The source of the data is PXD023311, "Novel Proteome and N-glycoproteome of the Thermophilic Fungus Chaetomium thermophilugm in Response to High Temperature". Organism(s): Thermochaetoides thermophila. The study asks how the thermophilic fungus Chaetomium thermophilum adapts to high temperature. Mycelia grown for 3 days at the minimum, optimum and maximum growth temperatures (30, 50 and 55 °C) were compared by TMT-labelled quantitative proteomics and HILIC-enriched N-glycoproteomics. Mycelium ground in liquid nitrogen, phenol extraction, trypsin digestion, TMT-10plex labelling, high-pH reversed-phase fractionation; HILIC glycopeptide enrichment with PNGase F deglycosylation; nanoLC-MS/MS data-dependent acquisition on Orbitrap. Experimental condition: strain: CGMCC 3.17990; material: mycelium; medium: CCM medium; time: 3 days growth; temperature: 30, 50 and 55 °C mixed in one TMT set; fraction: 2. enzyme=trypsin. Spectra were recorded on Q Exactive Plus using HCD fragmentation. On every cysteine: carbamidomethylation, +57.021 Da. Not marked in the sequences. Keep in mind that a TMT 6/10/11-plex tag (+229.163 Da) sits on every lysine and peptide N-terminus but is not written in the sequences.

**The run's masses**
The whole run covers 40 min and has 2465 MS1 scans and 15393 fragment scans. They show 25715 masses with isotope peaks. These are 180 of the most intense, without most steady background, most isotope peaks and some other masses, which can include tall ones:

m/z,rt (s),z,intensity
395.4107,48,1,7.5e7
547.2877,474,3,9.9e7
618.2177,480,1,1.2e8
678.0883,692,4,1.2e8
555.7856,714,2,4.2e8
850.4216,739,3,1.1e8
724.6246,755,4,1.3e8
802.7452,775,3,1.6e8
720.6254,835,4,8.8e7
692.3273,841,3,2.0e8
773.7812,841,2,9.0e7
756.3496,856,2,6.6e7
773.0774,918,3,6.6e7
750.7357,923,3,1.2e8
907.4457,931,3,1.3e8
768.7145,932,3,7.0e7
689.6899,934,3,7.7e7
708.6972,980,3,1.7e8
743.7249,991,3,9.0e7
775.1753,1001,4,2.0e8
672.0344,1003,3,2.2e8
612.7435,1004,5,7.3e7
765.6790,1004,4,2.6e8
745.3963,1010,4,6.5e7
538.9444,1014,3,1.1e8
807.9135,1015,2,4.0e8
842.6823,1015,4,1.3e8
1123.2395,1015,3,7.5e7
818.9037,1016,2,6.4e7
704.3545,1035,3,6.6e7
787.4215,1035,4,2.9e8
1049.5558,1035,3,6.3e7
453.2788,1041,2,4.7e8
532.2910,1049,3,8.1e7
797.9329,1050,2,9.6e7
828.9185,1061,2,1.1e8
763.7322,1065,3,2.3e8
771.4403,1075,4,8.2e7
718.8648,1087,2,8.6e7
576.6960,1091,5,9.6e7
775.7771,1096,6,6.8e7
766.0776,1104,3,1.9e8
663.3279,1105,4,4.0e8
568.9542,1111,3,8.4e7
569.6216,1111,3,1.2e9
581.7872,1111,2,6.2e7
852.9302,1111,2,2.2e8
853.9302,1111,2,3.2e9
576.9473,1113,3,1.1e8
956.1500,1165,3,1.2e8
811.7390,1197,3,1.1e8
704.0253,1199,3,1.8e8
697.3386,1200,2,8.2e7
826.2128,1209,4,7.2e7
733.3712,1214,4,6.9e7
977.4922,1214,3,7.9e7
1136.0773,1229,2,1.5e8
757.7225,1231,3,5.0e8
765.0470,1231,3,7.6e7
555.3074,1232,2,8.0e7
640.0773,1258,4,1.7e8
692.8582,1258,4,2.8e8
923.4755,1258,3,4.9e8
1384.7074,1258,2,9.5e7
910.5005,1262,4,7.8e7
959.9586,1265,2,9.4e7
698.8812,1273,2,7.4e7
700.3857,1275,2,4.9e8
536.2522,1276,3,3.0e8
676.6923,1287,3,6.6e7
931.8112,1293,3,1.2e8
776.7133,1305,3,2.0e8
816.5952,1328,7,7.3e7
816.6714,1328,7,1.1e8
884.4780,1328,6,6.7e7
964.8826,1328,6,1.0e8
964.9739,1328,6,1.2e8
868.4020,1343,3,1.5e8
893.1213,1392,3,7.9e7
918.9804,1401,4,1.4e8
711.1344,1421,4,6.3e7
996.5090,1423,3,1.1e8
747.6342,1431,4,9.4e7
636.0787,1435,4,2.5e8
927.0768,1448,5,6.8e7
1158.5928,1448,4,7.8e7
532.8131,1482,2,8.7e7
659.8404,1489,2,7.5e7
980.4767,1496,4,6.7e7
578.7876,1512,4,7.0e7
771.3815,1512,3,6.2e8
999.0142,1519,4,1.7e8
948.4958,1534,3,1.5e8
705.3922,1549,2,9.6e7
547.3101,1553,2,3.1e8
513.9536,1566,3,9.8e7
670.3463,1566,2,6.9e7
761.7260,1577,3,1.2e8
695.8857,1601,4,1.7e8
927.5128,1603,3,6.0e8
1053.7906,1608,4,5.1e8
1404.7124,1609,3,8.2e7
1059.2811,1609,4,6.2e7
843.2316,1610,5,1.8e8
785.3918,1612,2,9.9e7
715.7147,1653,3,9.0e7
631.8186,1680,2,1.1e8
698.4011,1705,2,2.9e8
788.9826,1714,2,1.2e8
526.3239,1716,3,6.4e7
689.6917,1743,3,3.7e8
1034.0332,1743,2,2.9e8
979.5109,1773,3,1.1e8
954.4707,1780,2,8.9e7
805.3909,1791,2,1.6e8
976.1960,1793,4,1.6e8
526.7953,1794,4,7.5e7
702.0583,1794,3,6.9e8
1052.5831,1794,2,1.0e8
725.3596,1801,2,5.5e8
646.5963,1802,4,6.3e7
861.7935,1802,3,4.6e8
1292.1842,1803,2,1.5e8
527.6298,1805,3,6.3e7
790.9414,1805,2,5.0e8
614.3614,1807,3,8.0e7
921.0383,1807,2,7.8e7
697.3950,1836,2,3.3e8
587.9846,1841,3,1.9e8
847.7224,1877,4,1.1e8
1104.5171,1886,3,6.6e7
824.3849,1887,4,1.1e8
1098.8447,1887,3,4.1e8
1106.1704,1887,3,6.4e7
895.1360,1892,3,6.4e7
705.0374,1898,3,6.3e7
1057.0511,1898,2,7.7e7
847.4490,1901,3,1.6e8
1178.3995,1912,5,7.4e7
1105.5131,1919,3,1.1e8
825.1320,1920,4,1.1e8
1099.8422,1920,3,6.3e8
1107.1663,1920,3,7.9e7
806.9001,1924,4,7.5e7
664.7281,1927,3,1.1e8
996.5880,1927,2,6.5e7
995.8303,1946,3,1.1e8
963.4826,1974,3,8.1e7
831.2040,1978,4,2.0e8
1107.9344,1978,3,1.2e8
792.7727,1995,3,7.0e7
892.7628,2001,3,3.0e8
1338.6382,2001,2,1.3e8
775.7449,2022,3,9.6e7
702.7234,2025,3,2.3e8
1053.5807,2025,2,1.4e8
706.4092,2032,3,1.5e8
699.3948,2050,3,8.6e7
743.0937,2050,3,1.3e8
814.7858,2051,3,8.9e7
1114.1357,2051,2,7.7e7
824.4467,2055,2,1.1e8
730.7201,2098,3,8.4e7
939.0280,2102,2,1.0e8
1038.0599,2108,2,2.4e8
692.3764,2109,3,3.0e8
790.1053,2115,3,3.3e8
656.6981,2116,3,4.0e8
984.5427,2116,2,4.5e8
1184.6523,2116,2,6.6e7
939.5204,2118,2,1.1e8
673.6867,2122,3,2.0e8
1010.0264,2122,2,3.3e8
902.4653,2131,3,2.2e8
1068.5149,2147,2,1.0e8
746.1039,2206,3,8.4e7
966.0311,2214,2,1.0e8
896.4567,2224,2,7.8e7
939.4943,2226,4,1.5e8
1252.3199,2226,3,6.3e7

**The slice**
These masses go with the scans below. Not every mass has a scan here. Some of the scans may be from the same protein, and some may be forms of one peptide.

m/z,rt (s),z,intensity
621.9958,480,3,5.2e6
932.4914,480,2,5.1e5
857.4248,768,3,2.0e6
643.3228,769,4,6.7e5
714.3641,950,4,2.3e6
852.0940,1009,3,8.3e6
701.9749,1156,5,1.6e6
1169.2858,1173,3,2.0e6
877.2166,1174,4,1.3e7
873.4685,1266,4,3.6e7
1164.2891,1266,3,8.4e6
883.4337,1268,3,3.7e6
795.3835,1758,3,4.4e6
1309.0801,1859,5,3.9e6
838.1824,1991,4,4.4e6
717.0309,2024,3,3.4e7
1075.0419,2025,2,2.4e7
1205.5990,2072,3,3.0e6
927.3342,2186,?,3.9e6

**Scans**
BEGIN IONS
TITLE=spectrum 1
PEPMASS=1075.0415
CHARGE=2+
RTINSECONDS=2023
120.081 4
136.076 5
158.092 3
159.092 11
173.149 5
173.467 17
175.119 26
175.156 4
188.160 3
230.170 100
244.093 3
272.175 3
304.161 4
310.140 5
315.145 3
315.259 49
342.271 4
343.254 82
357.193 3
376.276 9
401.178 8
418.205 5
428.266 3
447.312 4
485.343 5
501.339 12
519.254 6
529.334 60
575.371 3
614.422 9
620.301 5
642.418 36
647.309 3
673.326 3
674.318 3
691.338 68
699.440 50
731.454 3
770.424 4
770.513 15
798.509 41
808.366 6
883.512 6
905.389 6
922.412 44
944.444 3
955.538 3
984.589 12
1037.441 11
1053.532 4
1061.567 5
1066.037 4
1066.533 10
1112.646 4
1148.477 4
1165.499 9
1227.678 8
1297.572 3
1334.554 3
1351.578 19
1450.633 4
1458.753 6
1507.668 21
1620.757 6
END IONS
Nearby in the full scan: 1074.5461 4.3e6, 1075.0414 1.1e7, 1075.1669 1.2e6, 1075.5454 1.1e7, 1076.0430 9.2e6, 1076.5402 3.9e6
Marked peaks:
| m/z | ion |
|---|---|
| 175.119 | y1 |
| 304.161 | y2 |
| 418.205 | y3 |
| 519.254 | y4 |
| 620.301 | y5 |
| 691.338 | y6 |
| 343.254 | b1 |
| 529.334 | b2 |
| 642.418 | b3 |
| 699.440 | b4 |
| 798.509 | b5 |
| 984.589 | b6 |
| 1112.646 | b7 |
| 1227.678 | b8 |
| 158.092 | y1-NH3 |
| 401.178 | y3-NH3 |
| 673.326 | y6-H2O |
| 674.318 | y6-NH3 |
| 315.259 | a1 |
| 501.339 | a2 |
| 614.422 | a3 |
| 770.513 | a5 |
| 244.093 | internal QD |
| 315.145 | internal WQ |
| 357.193 | internal WLG |
| 159.092 | W immonium |
| 230.170 | cleaved tag |
Possible peptides:
1. IWLGVWQDNN[Deamidated]ATTNER at M+2 (0.90)

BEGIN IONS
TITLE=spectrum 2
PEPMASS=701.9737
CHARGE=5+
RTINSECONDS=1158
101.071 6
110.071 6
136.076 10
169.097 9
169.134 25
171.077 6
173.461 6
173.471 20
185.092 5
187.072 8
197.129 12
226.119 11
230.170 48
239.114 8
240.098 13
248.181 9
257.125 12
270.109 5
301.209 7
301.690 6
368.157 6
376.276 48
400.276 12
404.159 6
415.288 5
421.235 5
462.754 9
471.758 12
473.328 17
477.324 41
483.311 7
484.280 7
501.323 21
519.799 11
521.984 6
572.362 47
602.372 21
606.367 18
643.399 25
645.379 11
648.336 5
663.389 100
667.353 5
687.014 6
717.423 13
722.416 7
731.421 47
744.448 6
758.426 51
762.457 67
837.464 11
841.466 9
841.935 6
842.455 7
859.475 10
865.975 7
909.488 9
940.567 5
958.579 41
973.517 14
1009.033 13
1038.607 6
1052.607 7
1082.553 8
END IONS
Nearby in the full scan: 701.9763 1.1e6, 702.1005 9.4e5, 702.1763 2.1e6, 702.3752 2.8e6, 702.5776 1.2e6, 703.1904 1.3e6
Marked peaks:
| m/z | ion |
|---|---|
| 376.276 | y1 |
| 477.324 | y2 |
| 606.367 | y3 |
| 663.389 | y4 |
| 762.457 | y5 |
| 958.579 | y7 |
| 301.209 | b1 |
| 400.276 | b2 |
| 501.323 | b3 |
| 572.362 | b4 |
| 643.399 | b5 |
| 758.426 | b6 |
| 859.475 | b7 |
| 731.421 | b11++ |
| 837.464 | b13++ |
| 865.975 | b14++ |
| 909.488 | b15++ |
| 973.517 | b16++ |
| 1009.033 | b17++ |
| 1082.553 | b18++ |
| 645.379 | y4-H2O |
| 744.448 | y5-H2O |
| 940.567 | y7-H2O |
| 483.311 | b3-H2O |
| 841.466 | b7-H2O |
| 722.416 | b11-H2O++ |
| 473.328 | a3 |
| 169.134 | internal PV-CO |
| 187.072 | internal AD |
| 197.129 | internal PV |
| 226.119 | internal QP |
| 257.125 | internal QQ |
| 270.109 | internal PN[Deamidated]G |
| 404.159 | internal M[Oxidation]QQ |
| 415.288 | internal GK |
| 101.071 | Q immonium |
| 230.170 | cleaved tag |
Possible peptides:
1. AVTAADTTSGKPN[Deamidated]GSQAM[Oxidation]QQQPVVGETK (0.95)

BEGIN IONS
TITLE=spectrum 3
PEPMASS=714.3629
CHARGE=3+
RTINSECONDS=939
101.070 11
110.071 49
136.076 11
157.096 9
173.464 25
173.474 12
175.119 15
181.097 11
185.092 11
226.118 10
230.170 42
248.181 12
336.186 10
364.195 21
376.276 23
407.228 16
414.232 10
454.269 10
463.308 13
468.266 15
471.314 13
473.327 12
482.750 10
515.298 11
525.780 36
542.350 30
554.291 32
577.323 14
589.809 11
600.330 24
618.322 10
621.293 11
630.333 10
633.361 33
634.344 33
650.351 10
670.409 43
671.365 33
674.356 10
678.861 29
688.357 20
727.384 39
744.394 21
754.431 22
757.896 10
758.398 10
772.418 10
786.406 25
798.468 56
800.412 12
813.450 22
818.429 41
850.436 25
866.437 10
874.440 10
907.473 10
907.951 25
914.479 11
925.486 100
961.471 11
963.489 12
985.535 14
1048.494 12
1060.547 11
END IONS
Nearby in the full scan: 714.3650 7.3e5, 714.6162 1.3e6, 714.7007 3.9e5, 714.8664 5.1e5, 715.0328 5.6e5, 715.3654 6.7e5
Marked peaks:
| m/z | ion |
|---|---|
| 175.119 | y1 |
| 621.293 | y6 |
| 600.330 | b5 |
| 671.365 | b6 |
| 874.440 | y9-CH4SO |
| 961.471 | y10-CH4SO |
| 230.170 | cleaved tag |
Possible peptides:
1. GAGANAVGGAASSGM[Oxidation]LNSTSGR at M+3 (0.50)
2. none of these (0.50)

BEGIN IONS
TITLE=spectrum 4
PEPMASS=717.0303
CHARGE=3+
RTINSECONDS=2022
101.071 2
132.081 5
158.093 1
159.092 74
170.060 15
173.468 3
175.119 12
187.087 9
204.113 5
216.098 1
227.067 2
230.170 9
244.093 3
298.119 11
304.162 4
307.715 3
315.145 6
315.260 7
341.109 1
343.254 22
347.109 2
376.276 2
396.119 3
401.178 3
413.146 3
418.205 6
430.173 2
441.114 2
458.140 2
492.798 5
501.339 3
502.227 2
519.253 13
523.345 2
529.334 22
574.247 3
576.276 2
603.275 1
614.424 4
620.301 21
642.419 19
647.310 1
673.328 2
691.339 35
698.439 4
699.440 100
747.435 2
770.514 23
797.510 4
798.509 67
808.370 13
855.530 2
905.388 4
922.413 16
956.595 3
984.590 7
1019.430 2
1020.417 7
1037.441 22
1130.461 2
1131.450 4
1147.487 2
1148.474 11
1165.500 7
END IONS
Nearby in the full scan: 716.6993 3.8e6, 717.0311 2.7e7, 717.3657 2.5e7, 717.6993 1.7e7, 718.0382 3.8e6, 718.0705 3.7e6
Marked peaks:
| m/z | ion |
|---|---|
| 175.119 | y1 |
| 304.162 | y2 |
| 418.205 | y3 |
| 519.253 | y4 |
| 620.301 | y5 |
| 691.339 | y6 |
| 343.254 | b1 |
| 529.334 | b2 |
| 642.419 | b3 |
| 699.440 | b4 |
| 798.509 | b5 |
| 984.590 | b6 |
| 158.093 | y1-NH3 |
| 401.178 | y3-NH3 |
| 502.227 | y4-NH3 |
| 603.275 | y5-NH3 |
| 673.328 | y6-H2O |
| 315.260 | a1 |
| 501.339 | a2 |
| 614.424 | a3 |
| 770.514 | a5 |
| 956.595 | a6 |
| 216.098 | internal TN |
| 244.093 | internal QD |
| 315.145 | internal WQ |
| 430.173 | internal WQD |
| 101.071 | Q immonium |
| 159.092 | W immonium |
| 230.170 | cleaved tag |
Possible peptides:
1. IWLGVWQDNN[Deamidated]ATTNER at M+2 (0.85)
2. none of these (0.15)

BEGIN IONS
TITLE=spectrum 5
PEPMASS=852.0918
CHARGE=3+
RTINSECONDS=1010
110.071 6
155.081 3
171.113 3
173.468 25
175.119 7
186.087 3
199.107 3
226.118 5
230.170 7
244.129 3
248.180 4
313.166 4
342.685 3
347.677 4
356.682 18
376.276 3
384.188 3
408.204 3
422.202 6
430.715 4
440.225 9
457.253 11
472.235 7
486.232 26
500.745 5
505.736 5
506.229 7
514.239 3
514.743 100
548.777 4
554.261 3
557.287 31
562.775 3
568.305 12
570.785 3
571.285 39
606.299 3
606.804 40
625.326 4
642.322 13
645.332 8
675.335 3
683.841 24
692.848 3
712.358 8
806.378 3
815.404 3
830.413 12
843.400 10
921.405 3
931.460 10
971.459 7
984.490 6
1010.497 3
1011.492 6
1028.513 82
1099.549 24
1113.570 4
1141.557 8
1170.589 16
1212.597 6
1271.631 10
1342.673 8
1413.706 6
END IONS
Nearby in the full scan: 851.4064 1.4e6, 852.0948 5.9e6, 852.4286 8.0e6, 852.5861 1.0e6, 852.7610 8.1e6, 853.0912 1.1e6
Marked peaks:
| m/z | ion |
|---|---|
| 175.119 | y1 |
| 457.253 | y4 |
| 645.332 | y6 |
| 830.413 | y8 |
| 931.460 | y9 |
| 1028.513 | y10 |
| 1099.549 | y11 |
| 1170.589 | y12 |
| 1271.631 | y13 |
| 1342.673 | y14 |
| 1413.706 | y15 |
| 568.305 | b3 |
| 625.326 | b4 |
| 313.166 | b4++ |
| 712.358 | b5 |
| 356.682 | b5++ |
| 843.400 | b6 |
| 422.202 | b6++ |
| 971.459 | b7 |
| 486.232 | b7++ |
| 514.743 | b8++ |
| 1141.557 | b9 |
| 571.285 | b9++ |
| 1212.597 | b10 |
| 606.804 | b10++ |
| 642.322 | b11++ |
| 692.848 | b12++ |
| 440.225 | y4-NH3 |
| 1010.497 | y10-H2O |
| 1011.492 | y10-NH3 |
| 347.677 | b5-H2O++ |
| 505.736 | b8-H2O++ |
| 506.229 | b8-NH3++ |
| 562.775 | b9-NH3++ |
| 683.841 | b12-H2O++ |
| 815.404 | a6 |
| 1113.570 | a9 |
| 155.081 | internal PG |
| 171.113 | internal GL |
| 186.087 | internal QG |
| 199.107 | internal PT |
| 226.118 | internal AAT-H2O |
| 244.129 | internal AAT |
| 384.188 | internal PTGQ |
| 110.071 | H immonium |
| 230.170 | cleaved tag |
Possible peptides:
1. NSHGSMQGLAATAAPTGQSTPGQR (0.99)

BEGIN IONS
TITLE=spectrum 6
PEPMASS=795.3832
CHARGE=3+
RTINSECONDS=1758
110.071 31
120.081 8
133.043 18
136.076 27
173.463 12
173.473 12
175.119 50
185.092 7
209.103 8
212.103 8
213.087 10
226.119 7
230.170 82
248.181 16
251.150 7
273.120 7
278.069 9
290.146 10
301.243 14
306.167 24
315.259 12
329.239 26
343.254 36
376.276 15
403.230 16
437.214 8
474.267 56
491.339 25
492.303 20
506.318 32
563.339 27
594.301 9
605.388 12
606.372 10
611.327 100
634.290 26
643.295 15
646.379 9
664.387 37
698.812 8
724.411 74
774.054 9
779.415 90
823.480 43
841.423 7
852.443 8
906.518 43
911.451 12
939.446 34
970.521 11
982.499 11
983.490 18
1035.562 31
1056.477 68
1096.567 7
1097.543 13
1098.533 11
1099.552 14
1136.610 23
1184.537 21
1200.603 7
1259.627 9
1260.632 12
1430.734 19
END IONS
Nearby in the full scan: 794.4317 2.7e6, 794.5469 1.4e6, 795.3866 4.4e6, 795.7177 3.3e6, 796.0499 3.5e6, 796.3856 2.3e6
Marked peaks:
| m/z | ion |
|---|---|
| 175.119 | y1 |
| 290.146 | y2 |
| 403.230 | y3 |
| 474.267 | y4 |
| 611.327 | y5 |
| 306.167 | y5++ |
| 724.411 | y6 |
| 823.480 | y7 |
| 970.521 | y8 |
| 1099.552 | y9 |
| 1200.603 | y10 |
| 343.254 | b1 |
| 506.318 | b2 |
| 563.339 | b3 |
| 664.387 | b4 |
| 779.415 | b5 |
| 939.446 | b6 |
| 273.120 | y2-NH3 |
| 594.301 | y5-NH3 |
| 906.518 | y8-CH4SO |
| 1035.562 | y9-CH4SO |
| 1136.610 | y10-CH4SO |
| 646.379 | b4-H2O |
| 315.259 | a1 |
| 911.451 | a6 |
| 209.103 | internal HA |
| 251.150 | internal IH |
| 437.214 | internal HAID |
| 110.071 | H immonium |
| 133.043 | C(cam) immonium |
| 136.076 | Y immonium |
| 230.170 | cleaved tag |
Possible peptides:
1. LYGTDCN[Deamidated]QTEM[Oxidation]VIHAIDR at M+2 (0.40)
2. LYGTDCNQ[Deamidated]TEM[Oxidation]VIHAIDR at M+2 (0.25)
3. LYGTDCNQTEM[Oxidation]VIHAIDR at M+3 (0.25)

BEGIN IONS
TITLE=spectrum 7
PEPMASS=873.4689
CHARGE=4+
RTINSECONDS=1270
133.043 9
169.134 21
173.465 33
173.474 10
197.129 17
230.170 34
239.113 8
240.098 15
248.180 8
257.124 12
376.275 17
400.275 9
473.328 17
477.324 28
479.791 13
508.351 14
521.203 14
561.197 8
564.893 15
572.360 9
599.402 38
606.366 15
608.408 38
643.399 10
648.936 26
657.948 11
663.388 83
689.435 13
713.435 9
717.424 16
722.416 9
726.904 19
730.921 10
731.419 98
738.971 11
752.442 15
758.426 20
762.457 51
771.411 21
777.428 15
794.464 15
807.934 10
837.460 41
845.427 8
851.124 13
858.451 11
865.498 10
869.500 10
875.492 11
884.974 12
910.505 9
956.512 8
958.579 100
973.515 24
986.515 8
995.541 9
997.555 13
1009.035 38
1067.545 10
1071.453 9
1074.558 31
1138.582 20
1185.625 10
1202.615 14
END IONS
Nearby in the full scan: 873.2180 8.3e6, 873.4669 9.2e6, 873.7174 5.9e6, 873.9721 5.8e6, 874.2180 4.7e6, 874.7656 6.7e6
Marked peaks:
| m/z | ion |
|---|---|
| 376.275 | y1 |
| 477.324 | y2 |
| 606.366 | y3 |
| 663.388 | y4 |
| 762.457 | y5 |
| 958.579 | y7 |
| 479.791 | y7++ |
| 400.275 | b2 |
| 572.360 | b4 |
| 643.399 | b5 |
| 758.426 | b6 |
| 731.419 | b11++ |
| 837.460 | b13++ |
| 973.515 | b16++ |
| 1009.035 | b17++ |
| 1074.558 | b18++ |
| 1138.582 | b19++ |
| 1202.615 | b20++ |
| 722.416 | b11-H2O++ |
| 473.328 | a3 |
| 169.134 | internal PV-CO |
| 197.129 | internal PV |
| 257.124 | internal QQ |
| 230.170 | cleaved tag |
Possible peptides:
1. AVTAADTTSGKPN[Deamidated]GSQAMQQQPVVGETK at M+1 (0.90)

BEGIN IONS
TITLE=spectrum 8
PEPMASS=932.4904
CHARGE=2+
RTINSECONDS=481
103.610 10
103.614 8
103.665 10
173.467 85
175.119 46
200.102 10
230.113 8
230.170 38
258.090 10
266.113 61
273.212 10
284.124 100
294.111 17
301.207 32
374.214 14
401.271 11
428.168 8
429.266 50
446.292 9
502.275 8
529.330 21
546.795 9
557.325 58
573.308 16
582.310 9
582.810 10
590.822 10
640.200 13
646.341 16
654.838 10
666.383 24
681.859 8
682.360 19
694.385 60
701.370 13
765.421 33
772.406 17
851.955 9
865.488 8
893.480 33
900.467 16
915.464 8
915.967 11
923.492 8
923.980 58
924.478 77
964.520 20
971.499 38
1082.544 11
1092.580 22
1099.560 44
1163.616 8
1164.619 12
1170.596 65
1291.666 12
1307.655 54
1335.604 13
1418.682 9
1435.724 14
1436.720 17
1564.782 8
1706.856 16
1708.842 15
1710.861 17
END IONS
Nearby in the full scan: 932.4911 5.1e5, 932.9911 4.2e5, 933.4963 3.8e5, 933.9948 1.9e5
Marked peaks:
| m/z | ion |
|---|---|
| 175.119 | y1 |
| 374.214 | y3 |
| 502.275 | y4 |
| 573.308 | y5 |
| 701.370 | y6 |
| 772.406 | y7 |
| 900.467 | y8 |
| 971.499 | y9 |
| 1099.560 | y10 |
| 1170.596 | y11 |
| 1307.655 | y12 |
| 1435.724 | y13 |
| 301.207 | b1 |
| 429.266 | b2 |
| 557.325 | b3 |
| 694.385 | b4 |
| 765.421 | b5 |
| 893.480 | b6 |
| 964.520 | b7 |
| 1092.580 | b8 |
| 546.795 | b8++ |
| 1163.616 | b9 |
| 582.310 | b9++ |
| 1291.666 | b10 |
| 646.341 | b10++ |
| 681.859 | b11++ |
| 1082.544 | y10-NH3 |
| 1418.682 | y13-NH3 |
| 273.212 | a1 |
| 401.271 | a2 |
| 529.330 | a3 |
| 865.488 | a6 |
| 923.492 | p-H2O++ |
| 923.980 | p-NH3++ |
| 200.102 | internal AQ |
| 230.170 | cleaved tag |
| 582.810 | b9++ isotope |
| 924.478 | p-NH3++ isotope |
| 1164.619 | b9 isotope |
| 1436.720 | y13 isotope |
Possible peptides:
1. AQQHAQAQAQAQAQR (0.99)

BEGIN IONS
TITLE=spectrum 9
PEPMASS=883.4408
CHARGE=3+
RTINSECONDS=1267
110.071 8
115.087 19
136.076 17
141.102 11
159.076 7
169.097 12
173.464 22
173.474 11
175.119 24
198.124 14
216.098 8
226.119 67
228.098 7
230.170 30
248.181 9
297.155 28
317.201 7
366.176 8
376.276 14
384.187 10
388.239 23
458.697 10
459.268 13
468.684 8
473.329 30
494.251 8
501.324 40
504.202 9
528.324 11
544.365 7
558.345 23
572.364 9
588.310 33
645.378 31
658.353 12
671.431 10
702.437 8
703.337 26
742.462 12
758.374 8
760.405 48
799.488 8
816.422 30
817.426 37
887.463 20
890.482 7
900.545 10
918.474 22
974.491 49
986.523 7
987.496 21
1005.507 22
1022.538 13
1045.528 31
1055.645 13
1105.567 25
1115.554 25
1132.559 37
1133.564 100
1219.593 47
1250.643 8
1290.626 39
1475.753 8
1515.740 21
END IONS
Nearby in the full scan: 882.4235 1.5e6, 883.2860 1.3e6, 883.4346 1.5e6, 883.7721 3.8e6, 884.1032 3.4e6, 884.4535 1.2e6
Marked peaks:
| m/z | ion |
|---|---|
| 175.119 | y1 |
| 459.268 | y4 |
| 588.310 | y5 |
| 703.337 | y6 |
| 816.422 | y7 |
| 887.463 | y8 |
| 974.491 | y9 |
| 1045.528 | y10 |
| 1132.559 | y11 |
| 1219.593 | y12 |
| 1290.626 | y13 |
| 1515.740 | y15 |
| 758.374 | y15++ |
| 317.201 | b1 |
| 388.239 | b2 |
| 501.324 | b3 |
| 558.345 | b4 |
| 645.378 | b5 |
| 760.405 | b6 |
| 817.426 | b7 |
| 918.474 | b8 |
| 1005.507 | b9 |
| 1133.564 | b10 |
| 987.496 | b9-H2O |
| 1115.554 | b10-H2O |
| 473.329 | a3 |
| 890.482 | a8 |
| 1105.567 | a10 |
| 159.076 | internal GT |
| 198.124 | internal QP-CO |
| 216.098 | internal SQ |
| 226.119 | internal QP |
| 297.155 | internal PQA |
| 384.187 | internal PQAS |
| 230.170 | cleaved tag |
Possible peptides:
1. SAIGSN[Deamidated]GTSQPQASSASALDENAVR (0.99)

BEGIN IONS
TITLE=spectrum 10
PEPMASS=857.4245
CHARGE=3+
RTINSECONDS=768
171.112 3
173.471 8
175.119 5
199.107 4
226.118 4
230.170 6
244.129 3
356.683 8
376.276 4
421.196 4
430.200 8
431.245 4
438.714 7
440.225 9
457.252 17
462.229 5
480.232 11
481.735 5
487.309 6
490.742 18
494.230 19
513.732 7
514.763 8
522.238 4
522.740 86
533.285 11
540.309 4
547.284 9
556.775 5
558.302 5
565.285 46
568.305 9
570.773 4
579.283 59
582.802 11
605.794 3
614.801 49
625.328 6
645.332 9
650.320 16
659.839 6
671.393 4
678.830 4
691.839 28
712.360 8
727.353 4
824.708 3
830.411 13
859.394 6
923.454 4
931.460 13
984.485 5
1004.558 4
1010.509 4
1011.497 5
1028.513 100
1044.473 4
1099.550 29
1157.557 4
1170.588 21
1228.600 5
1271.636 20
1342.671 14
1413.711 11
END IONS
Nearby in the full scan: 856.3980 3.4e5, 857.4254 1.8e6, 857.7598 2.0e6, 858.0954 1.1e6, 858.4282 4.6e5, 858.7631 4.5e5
Relative to scan 5, the neutral mass is about 16.00 Da heavier. The peaks in common include scan 5's y8, y9, y10, y11, y12, y13, y14 and y15. Moved by the same mass, divided by the ion's charge: that scan's b6 to 859.394, b6++ to 430.200, b7++ to 494.230, b8++ to 522.740, b9 to 1157.557.
Marked peaks:
| m/z | ion |
|---|---|
| 175.119 | y1 |
| 457.252 | y4 |
| 558.302 | y5 |
| 645.332 | y6 |
| 830.411 | y8 |
| 931.460 | y9 |
| 1028.513 | y10 |
| 514.763 | y10++ |
| 1099.550 | y11 |
| 1170.588 | y12 |
| 1271.636 | y13 |
| 1342.671 | y14 |
| 1413.711 | y15 |
| 431.245 | b2 |
| 568.305 | b3 |
| 625.328 | b4 |
| 712.360 | b5 |
| 356.683 | b5++ |
| 859.394 | b6 |
| 430.200 | b6++ |
| 494.230 | b7++ |
| 1044.473 | b8 |
| 522.740 | b8++ |
| 1157.557 | b9 |
| 579.283 | b9++ |
| 1228.600 | b10 |
| 614.801 | b10++ |
| 650.320 | b11++ |
| 440.225 | y4-NH3 |
| 1010.509 | y10-H2O |
| 421.196 | b6-H2O++ |
| 923.454 | b7-CH4SO |
| 513.732 | b8-H2O++ |
| 570.773 | b9-NH3++ |
| 605.794 | b10-H2O++ |
| 691.839 | b12-H2O++ |
| 727.353 | b13-H2O++ |
| 540.309 | a3 |
| 171.112 | internal GL |
| 199.107 | internal PT |
| 226.118 | internal AAT-H2O |
| 244.129 | internal AAT |
| 230.170 | cleaved tag |
Possible peptides:
1. NSHGSM[Oxidation]QGLAATAAPTGQSTPGQR (0.99)

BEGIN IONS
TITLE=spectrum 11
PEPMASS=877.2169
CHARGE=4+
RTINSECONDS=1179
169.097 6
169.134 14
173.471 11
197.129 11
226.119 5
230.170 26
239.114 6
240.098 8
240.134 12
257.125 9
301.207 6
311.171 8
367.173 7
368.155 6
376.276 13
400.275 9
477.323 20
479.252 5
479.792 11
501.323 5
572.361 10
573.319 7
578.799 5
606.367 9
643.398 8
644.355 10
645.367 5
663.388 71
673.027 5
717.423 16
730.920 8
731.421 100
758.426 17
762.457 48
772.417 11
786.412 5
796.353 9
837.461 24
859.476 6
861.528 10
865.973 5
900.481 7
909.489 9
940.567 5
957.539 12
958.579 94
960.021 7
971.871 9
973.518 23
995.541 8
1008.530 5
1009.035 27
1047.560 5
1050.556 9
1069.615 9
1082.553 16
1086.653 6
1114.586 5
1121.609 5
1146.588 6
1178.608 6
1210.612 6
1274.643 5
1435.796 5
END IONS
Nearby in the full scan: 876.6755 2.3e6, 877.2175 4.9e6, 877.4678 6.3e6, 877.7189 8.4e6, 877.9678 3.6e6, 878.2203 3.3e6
Same neutral mass as scan 2, at another charge and at about the same time. Recurring here: that scan's b17++, b18++, y1, y2, y3, y4, y5 and y7.
Marked peaks:
| m/z | ion |
|---|---|
| 376.276 | y1 |
| 477.323 | y2 |
| 606.367 | y3 |
| 663.388 | y4 |
| 762.457 | y5 |
| 861.528 | y6 |
| 958.579 | y7 |
| 479.792 | y7++ |
| 301.207 | b1 |
| 400.275 | b2 |
| 501.323 | b3 |
| 572.361 | b4 |
| 643.398 | b5 |
| 758.426 | b6 |
| 859.476 | b7 |
| 1047.560 | b9 |
| 731.421 | b11++ |
| 837.461 | b13++ |
| 865.973 | b14++ |
| 909.489 | b15++ |
| 973.518 | b16++ |
| 1009.035 | b17++ |
| 1082.553 | b18++ |
| 1146.588 | b19++ |
| 1210.612 | b20++ |
| 1274.643 | b21++ |
| 940.567 | y7-H2O |
| 1069.615 | y8-NH3 |
| 900.481 | b15-H2O++ |
| 169.134 | internal PV-CO |
| 197.129 | internal PV |
| 226.119 | internal QP |
| 257.125 | internal QQ |
| 230.170 | cleaved tag |
Possible peptides:
1. AVTAADTTSGKPN[Deamidated]GSQAM[Oxidation]QQQPVVGETK (0.95)

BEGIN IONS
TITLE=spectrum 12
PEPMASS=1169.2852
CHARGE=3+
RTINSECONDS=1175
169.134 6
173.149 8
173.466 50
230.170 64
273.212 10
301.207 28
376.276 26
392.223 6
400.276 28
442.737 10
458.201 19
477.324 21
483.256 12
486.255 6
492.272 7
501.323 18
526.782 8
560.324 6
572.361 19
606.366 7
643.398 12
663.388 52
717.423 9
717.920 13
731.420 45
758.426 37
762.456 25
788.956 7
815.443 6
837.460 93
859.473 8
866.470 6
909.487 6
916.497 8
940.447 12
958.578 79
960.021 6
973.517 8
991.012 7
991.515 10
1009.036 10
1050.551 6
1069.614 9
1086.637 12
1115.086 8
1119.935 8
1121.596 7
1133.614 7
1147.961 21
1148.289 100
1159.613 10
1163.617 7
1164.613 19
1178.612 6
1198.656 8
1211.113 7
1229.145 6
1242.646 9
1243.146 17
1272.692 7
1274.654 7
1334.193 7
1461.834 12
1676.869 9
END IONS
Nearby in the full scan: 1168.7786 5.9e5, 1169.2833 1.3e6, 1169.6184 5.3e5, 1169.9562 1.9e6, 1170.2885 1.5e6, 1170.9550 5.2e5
The same neutral mass as scan 2, in a different charge state and at about the same time. The peaks in common include scan 2's b16++, b17++, y1, y2, y3, y4, y5 and y7.
Marked peaks:
| m/z | ion |
|---|---|
| 376.276 | y1 |
| 477.324 | y2 |
| 606.366 | y3 |
| 663.388 | y4 |
| 762.456 | y5 |
| 958.578 | y7 |
| 1086.637 | y8 |
| 301.207 | b1 |
| 400.276 | b2 |
| 501.323 | b3 |
| 572.361 | b4 |
| 643.398 | b5 |
| 758.426 | b6 |
| 859.473 | b7 |
| 1461.834 | b11 |
| 731.420 | b11++ |
| 837.460 | b13++ |
| 909.487 | b15++ |
| 973.517 | b16++ |
| 1009.036 | b17++ |
| 1069.614 | y8-NH3 |
| 273.212 | a1 |
| 1147.961 | p-CH4SO+++ |
| 1163.617 | p-NH3+++ |
| 230.170 | cleaved tag |
Possible peptides:
1. AVTAADTTSGKPN[Deamidated]GSQAM[Oxidation]QQQPVVGETK (0.98)

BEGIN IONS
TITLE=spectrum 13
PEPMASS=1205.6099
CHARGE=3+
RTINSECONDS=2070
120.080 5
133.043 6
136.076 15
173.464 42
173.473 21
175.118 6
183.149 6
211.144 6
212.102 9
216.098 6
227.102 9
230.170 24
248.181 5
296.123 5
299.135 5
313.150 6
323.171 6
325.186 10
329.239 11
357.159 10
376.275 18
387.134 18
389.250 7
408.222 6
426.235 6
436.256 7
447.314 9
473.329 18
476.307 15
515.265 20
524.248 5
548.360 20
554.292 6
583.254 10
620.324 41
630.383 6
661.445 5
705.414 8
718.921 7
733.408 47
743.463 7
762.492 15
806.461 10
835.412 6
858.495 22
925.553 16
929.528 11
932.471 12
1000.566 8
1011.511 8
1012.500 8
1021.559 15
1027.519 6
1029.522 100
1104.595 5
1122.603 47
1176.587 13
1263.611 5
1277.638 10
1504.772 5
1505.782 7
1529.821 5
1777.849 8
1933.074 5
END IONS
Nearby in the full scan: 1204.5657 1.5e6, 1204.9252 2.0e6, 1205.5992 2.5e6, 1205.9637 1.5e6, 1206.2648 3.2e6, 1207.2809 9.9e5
Marked peaks:
| m/z | ion |
|---|---|
| 175.118 | y1 |
| 389.250 | y3 |
| 1027.519 | y9 |
| 329.239 | b1 |
| 476.307 | b2 |
| 630.383 | b4 |
| 743.463 | b5 |
| 858.495 | b6 |
| 1021.559 | b7 |
| 1122.603 | b8 |
| 1104.595 | b8-H2O |
| 1529.821 | b12-H2O |
| 313.150 | internal PSQ |
| 325.186 | internal PLN |
| 387.134 | internal PEC |
| 426.235 | internal TPLN |
| 524.248 | internal PPSQN |
| 554.292 | internal PLNTQ |
| 120.080 | F immonium |
| 133.043 | C(cam) immonium |
| 136.076 | Y immonium |
| 230.170 | cleaved tag |
Possible peptides:
1. VFPGIDYTPLNTQYPECLTFPPSQNN[Deamidated]ITR at M+2 (0.45)
2. VFPGIDYTPLNTQYPECLTFPPSQNNITR at M+3 (0.15)
3. VFPGIDYTPLNTQYPECLTFPPSQN[Deamidated]NITR at M+2 (0.15)
4. VFPGIDYTPLNTQYPECLTFPPSQ[Deamidated]NNITR at M+2 (0.05)

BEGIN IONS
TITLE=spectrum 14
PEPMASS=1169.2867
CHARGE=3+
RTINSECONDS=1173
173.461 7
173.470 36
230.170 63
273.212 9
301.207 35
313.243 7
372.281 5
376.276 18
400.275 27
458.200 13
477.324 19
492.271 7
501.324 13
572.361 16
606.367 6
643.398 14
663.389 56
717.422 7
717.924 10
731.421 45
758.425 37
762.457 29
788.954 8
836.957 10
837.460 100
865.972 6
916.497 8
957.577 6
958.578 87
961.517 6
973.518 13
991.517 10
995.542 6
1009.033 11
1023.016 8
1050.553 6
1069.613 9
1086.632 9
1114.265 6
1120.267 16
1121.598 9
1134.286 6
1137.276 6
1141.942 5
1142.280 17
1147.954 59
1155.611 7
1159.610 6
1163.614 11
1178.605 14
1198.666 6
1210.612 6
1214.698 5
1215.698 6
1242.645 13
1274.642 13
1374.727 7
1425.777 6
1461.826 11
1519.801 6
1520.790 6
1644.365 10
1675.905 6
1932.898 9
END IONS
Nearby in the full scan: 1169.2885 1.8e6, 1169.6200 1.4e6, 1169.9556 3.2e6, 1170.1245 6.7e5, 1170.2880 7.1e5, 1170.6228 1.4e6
Same neutral mass as scan 11, at another charge and at about the same time. The peaks in common include scan 11's b20++, b21++, y1, y2, y3, y4, y5 and y7.
Marked peaks:
| m/z | ion |
|---|---|
| 376.276 | y1 |
| 477.324 | y2 |
| 606.367 | y3 |
| 663.389 | y4 |
| 762.457 | y5 |
| 958.578 | y7 |
| 1086.632 | y8 |
| 1214.698 | y9 |
| 1023.016 | y17++ |
| 1374.727 | y22++ |
| 301.207 | b1 |
| 400.275 | b2 |
| 501.324 | b3 |
| 572.361 | b4 |
| 643.398 | b5 |
| 758.425 | b6 |
| 1461.826 | b11 |
| 731.421 | b11++ |
| 837.460 | b13++ |
| 865.972 | b14++ |
| 973.518 | b16++ |
| 1009.033 | b17++ |
| 1210.612 | b20++ |
| 1274.642 | b21++ |
| 1069.613 | y8-NH3 |
| 273.212 | a1 |
| 372.281 | a2 |
| 1147.954 | p-CH4SO+++ |
| 1163.614 | p-NH3+++ |
| 230.170 | cleaved tag |
| 1215.698 | y9 isotope |
Possible peptides:
1. AVTAADTTSGKPN[Deamidated]GSQAM[Oxidation]QQQPVVGETK (0.98)

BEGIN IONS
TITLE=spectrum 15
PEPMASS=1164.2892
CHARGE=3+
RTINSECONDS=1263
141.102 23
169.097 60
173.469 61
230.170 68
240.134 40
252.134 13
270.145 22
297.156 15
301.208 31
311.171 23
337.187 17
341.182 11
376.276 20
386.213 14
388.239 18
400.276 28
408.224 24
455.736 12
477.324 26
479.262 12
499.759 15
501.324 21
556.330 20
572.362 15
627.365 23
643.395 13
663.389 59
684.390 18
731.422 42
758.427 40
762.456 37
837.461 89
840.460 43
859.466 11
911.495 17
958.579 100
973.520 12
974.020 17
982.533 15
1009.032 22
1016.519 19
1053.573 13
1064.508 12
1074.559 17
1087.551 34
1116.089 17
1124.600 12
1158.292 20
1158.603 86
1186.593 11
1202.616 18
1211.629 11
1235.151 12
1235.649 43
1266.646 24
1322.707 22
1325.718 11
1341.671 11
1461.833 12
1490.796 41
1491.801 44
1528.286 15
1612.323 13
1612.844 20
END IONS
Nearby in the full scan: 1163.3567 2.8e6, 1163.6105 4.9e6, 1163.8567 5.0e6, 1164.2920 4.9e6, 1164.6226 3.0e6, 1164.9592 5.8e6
Marked peaks:
| m/z | ion |
|---|---|
| 376.276 | y1 |
| 477.324 | y2 |
| 663.389 | y4 |
| 762.456 | y5 |
| 958.579 | y7 |
| 301.208 | b1 |
| 400.276 | b2 |
| 501.324 | b3 |
| 572.362 | b4 |
| 643.395 | b5 |
| 758.427 | b6 |
| 859.466 | b7 |
| 1461.833 | b11 |
| 731.422 | b11++ |
| 837.461 | b13++ |
| 973.520 | b16++ |
| 1009.032 | b17++ |
| 1074.559 | b18++ |
| 1202.616 | b20++ |
| 1266.646 | b21++ |
| 1325.718 | y10-NH3 |
| 627.365 | internal GKPN[Deamidated] |
| 230.170 | cleaved tag |
| 974.020 | b16++ isotope |
Possible peptides:
1. AVTAADTTSGKPN[Deamidated]GSQAMQQQPVVGETK at M+1 (0.90)

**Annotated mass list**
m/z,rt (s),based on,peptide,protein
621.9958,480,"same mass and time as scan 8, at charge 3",AQQHAQAQAQAQAQR,Putative GATA zinc finger protein (G0S3V6)
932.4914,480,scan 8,AQQHAQAQAQAQAQR,Putative GATA zinc finger protein (G0S3V6)
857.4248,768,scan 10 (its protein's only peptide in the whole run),NSHGSM[Oxidation]QGLAATAAPTGQSTPGQR,"glucan endo-1,3-beta-D-glucosidase (G0RZS2) (rests on one peptide)"
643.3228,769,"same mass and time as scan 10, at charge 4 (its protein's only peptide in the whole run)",NSHGSM[Oxidation]QGLAATAAPTGQSTPGQR,"glucan endo-1,3-beta-D-glucosidase (G0RZS2) (rests on one peptide)"
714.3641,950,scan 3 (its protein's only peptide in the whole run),GAGANAVGGAASSGM[Oxidation]LNSTSGR at M+3 (uncertain),"glucan endo-1,3-beta-D-glucosidase (G0RZS2), if the peptide is right (rests on one peptide)"
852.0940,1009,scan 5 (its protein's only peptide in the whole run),NSHGSMQGLAATAAPTGQSTPGQR,"glucan endo-1,3-beta-D-glucosidase (G0RZS2) (rests on one peptide)"
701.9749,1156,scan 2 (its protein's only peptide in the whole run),AVTAADTTSGKPN[Deamidated]GSQAM[Oxidation]QQQPVVGETK,Uncharacterized protein (G0S0W0) (rests on one peptide)
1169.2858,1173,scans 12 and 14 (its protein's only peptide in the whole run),AVTAADTTSGKPN[Deamidated]GSQAM[Oxidation]QQQPVVGETK,Uncharacterized protein (G0S0W0) (rests on one peptide)
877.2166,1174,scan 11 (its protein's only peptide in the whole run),AVTAADTTSGKPN[Deamidated]GSQAM[Oxidation]QQQPVVGETK,Uncharacterized protein (G0S0W0) (rests on one peptide)
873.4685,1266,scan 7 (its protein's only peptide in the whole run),AVTAADTTSGKPN[Deamidated]GSQAMQQQPVVGETK at M+1,Uncharacterized protein (G0S0W0) (rests on one peptide)
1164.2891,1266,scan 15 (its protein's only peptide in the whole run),AVTAADTTSGKPN[Deamidated]GSQAMQQQPVVGETK at M+1,Uncharacterized protein (G0S0W0) (rests on one peptide)
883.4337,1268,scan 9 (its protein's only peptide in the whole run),SAIGSN[Deamidated]GTSQPQASSASALDENAVR,Putative sister chromatid cohesion protein (G0S4I1) (rests on one peptide)
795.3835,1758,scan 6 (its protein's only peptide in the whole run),LYGTDCN[Deamidated]QTEM[Oxidation]VIHAIDR at M+2 (uncertain),"glucan endo-1,3-beta-D-glucosidase (G0RZS2) (rests on one peptide)"
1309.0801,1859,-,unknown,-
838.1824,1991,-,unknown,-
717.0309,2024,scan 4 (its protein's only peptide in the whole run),IWLGVWQDNN[Deamidated]ATTNER at M+2,"glucan endo-1,3-beta-D-glucosidase (G0RZS2) (rests on one peptide)"
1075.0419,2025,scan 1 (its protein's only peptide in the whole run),IWLGVWQDNN[Deamidated]ATTNER at M+2,"glucan endo-1,3-beta-D-glucosidase (G0RZS2) (rests on one peptide)"
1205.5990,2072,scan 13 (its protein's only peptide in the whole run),VFPGIDYTPLNTQYPECLTFPPSQNN[Deamidated]ITR at M+2 (uncertain),"glucan endo-1,3-beta-D-glucosidase (G0RZS2) (rests on one peptide)"
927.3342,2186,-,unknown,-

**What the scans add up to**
- Scans 1, 4, 5, 6, 10 and 13: 4 peptides of glucan endo-1,3-beta-D-glucosidase (CTHT_0003990, G0RZS2, Chaetomium thermophilum). These scans cover residues 186-209, 416-444, 458-475 and 484-499 of its 716 residues. Scan 3 may belong here too.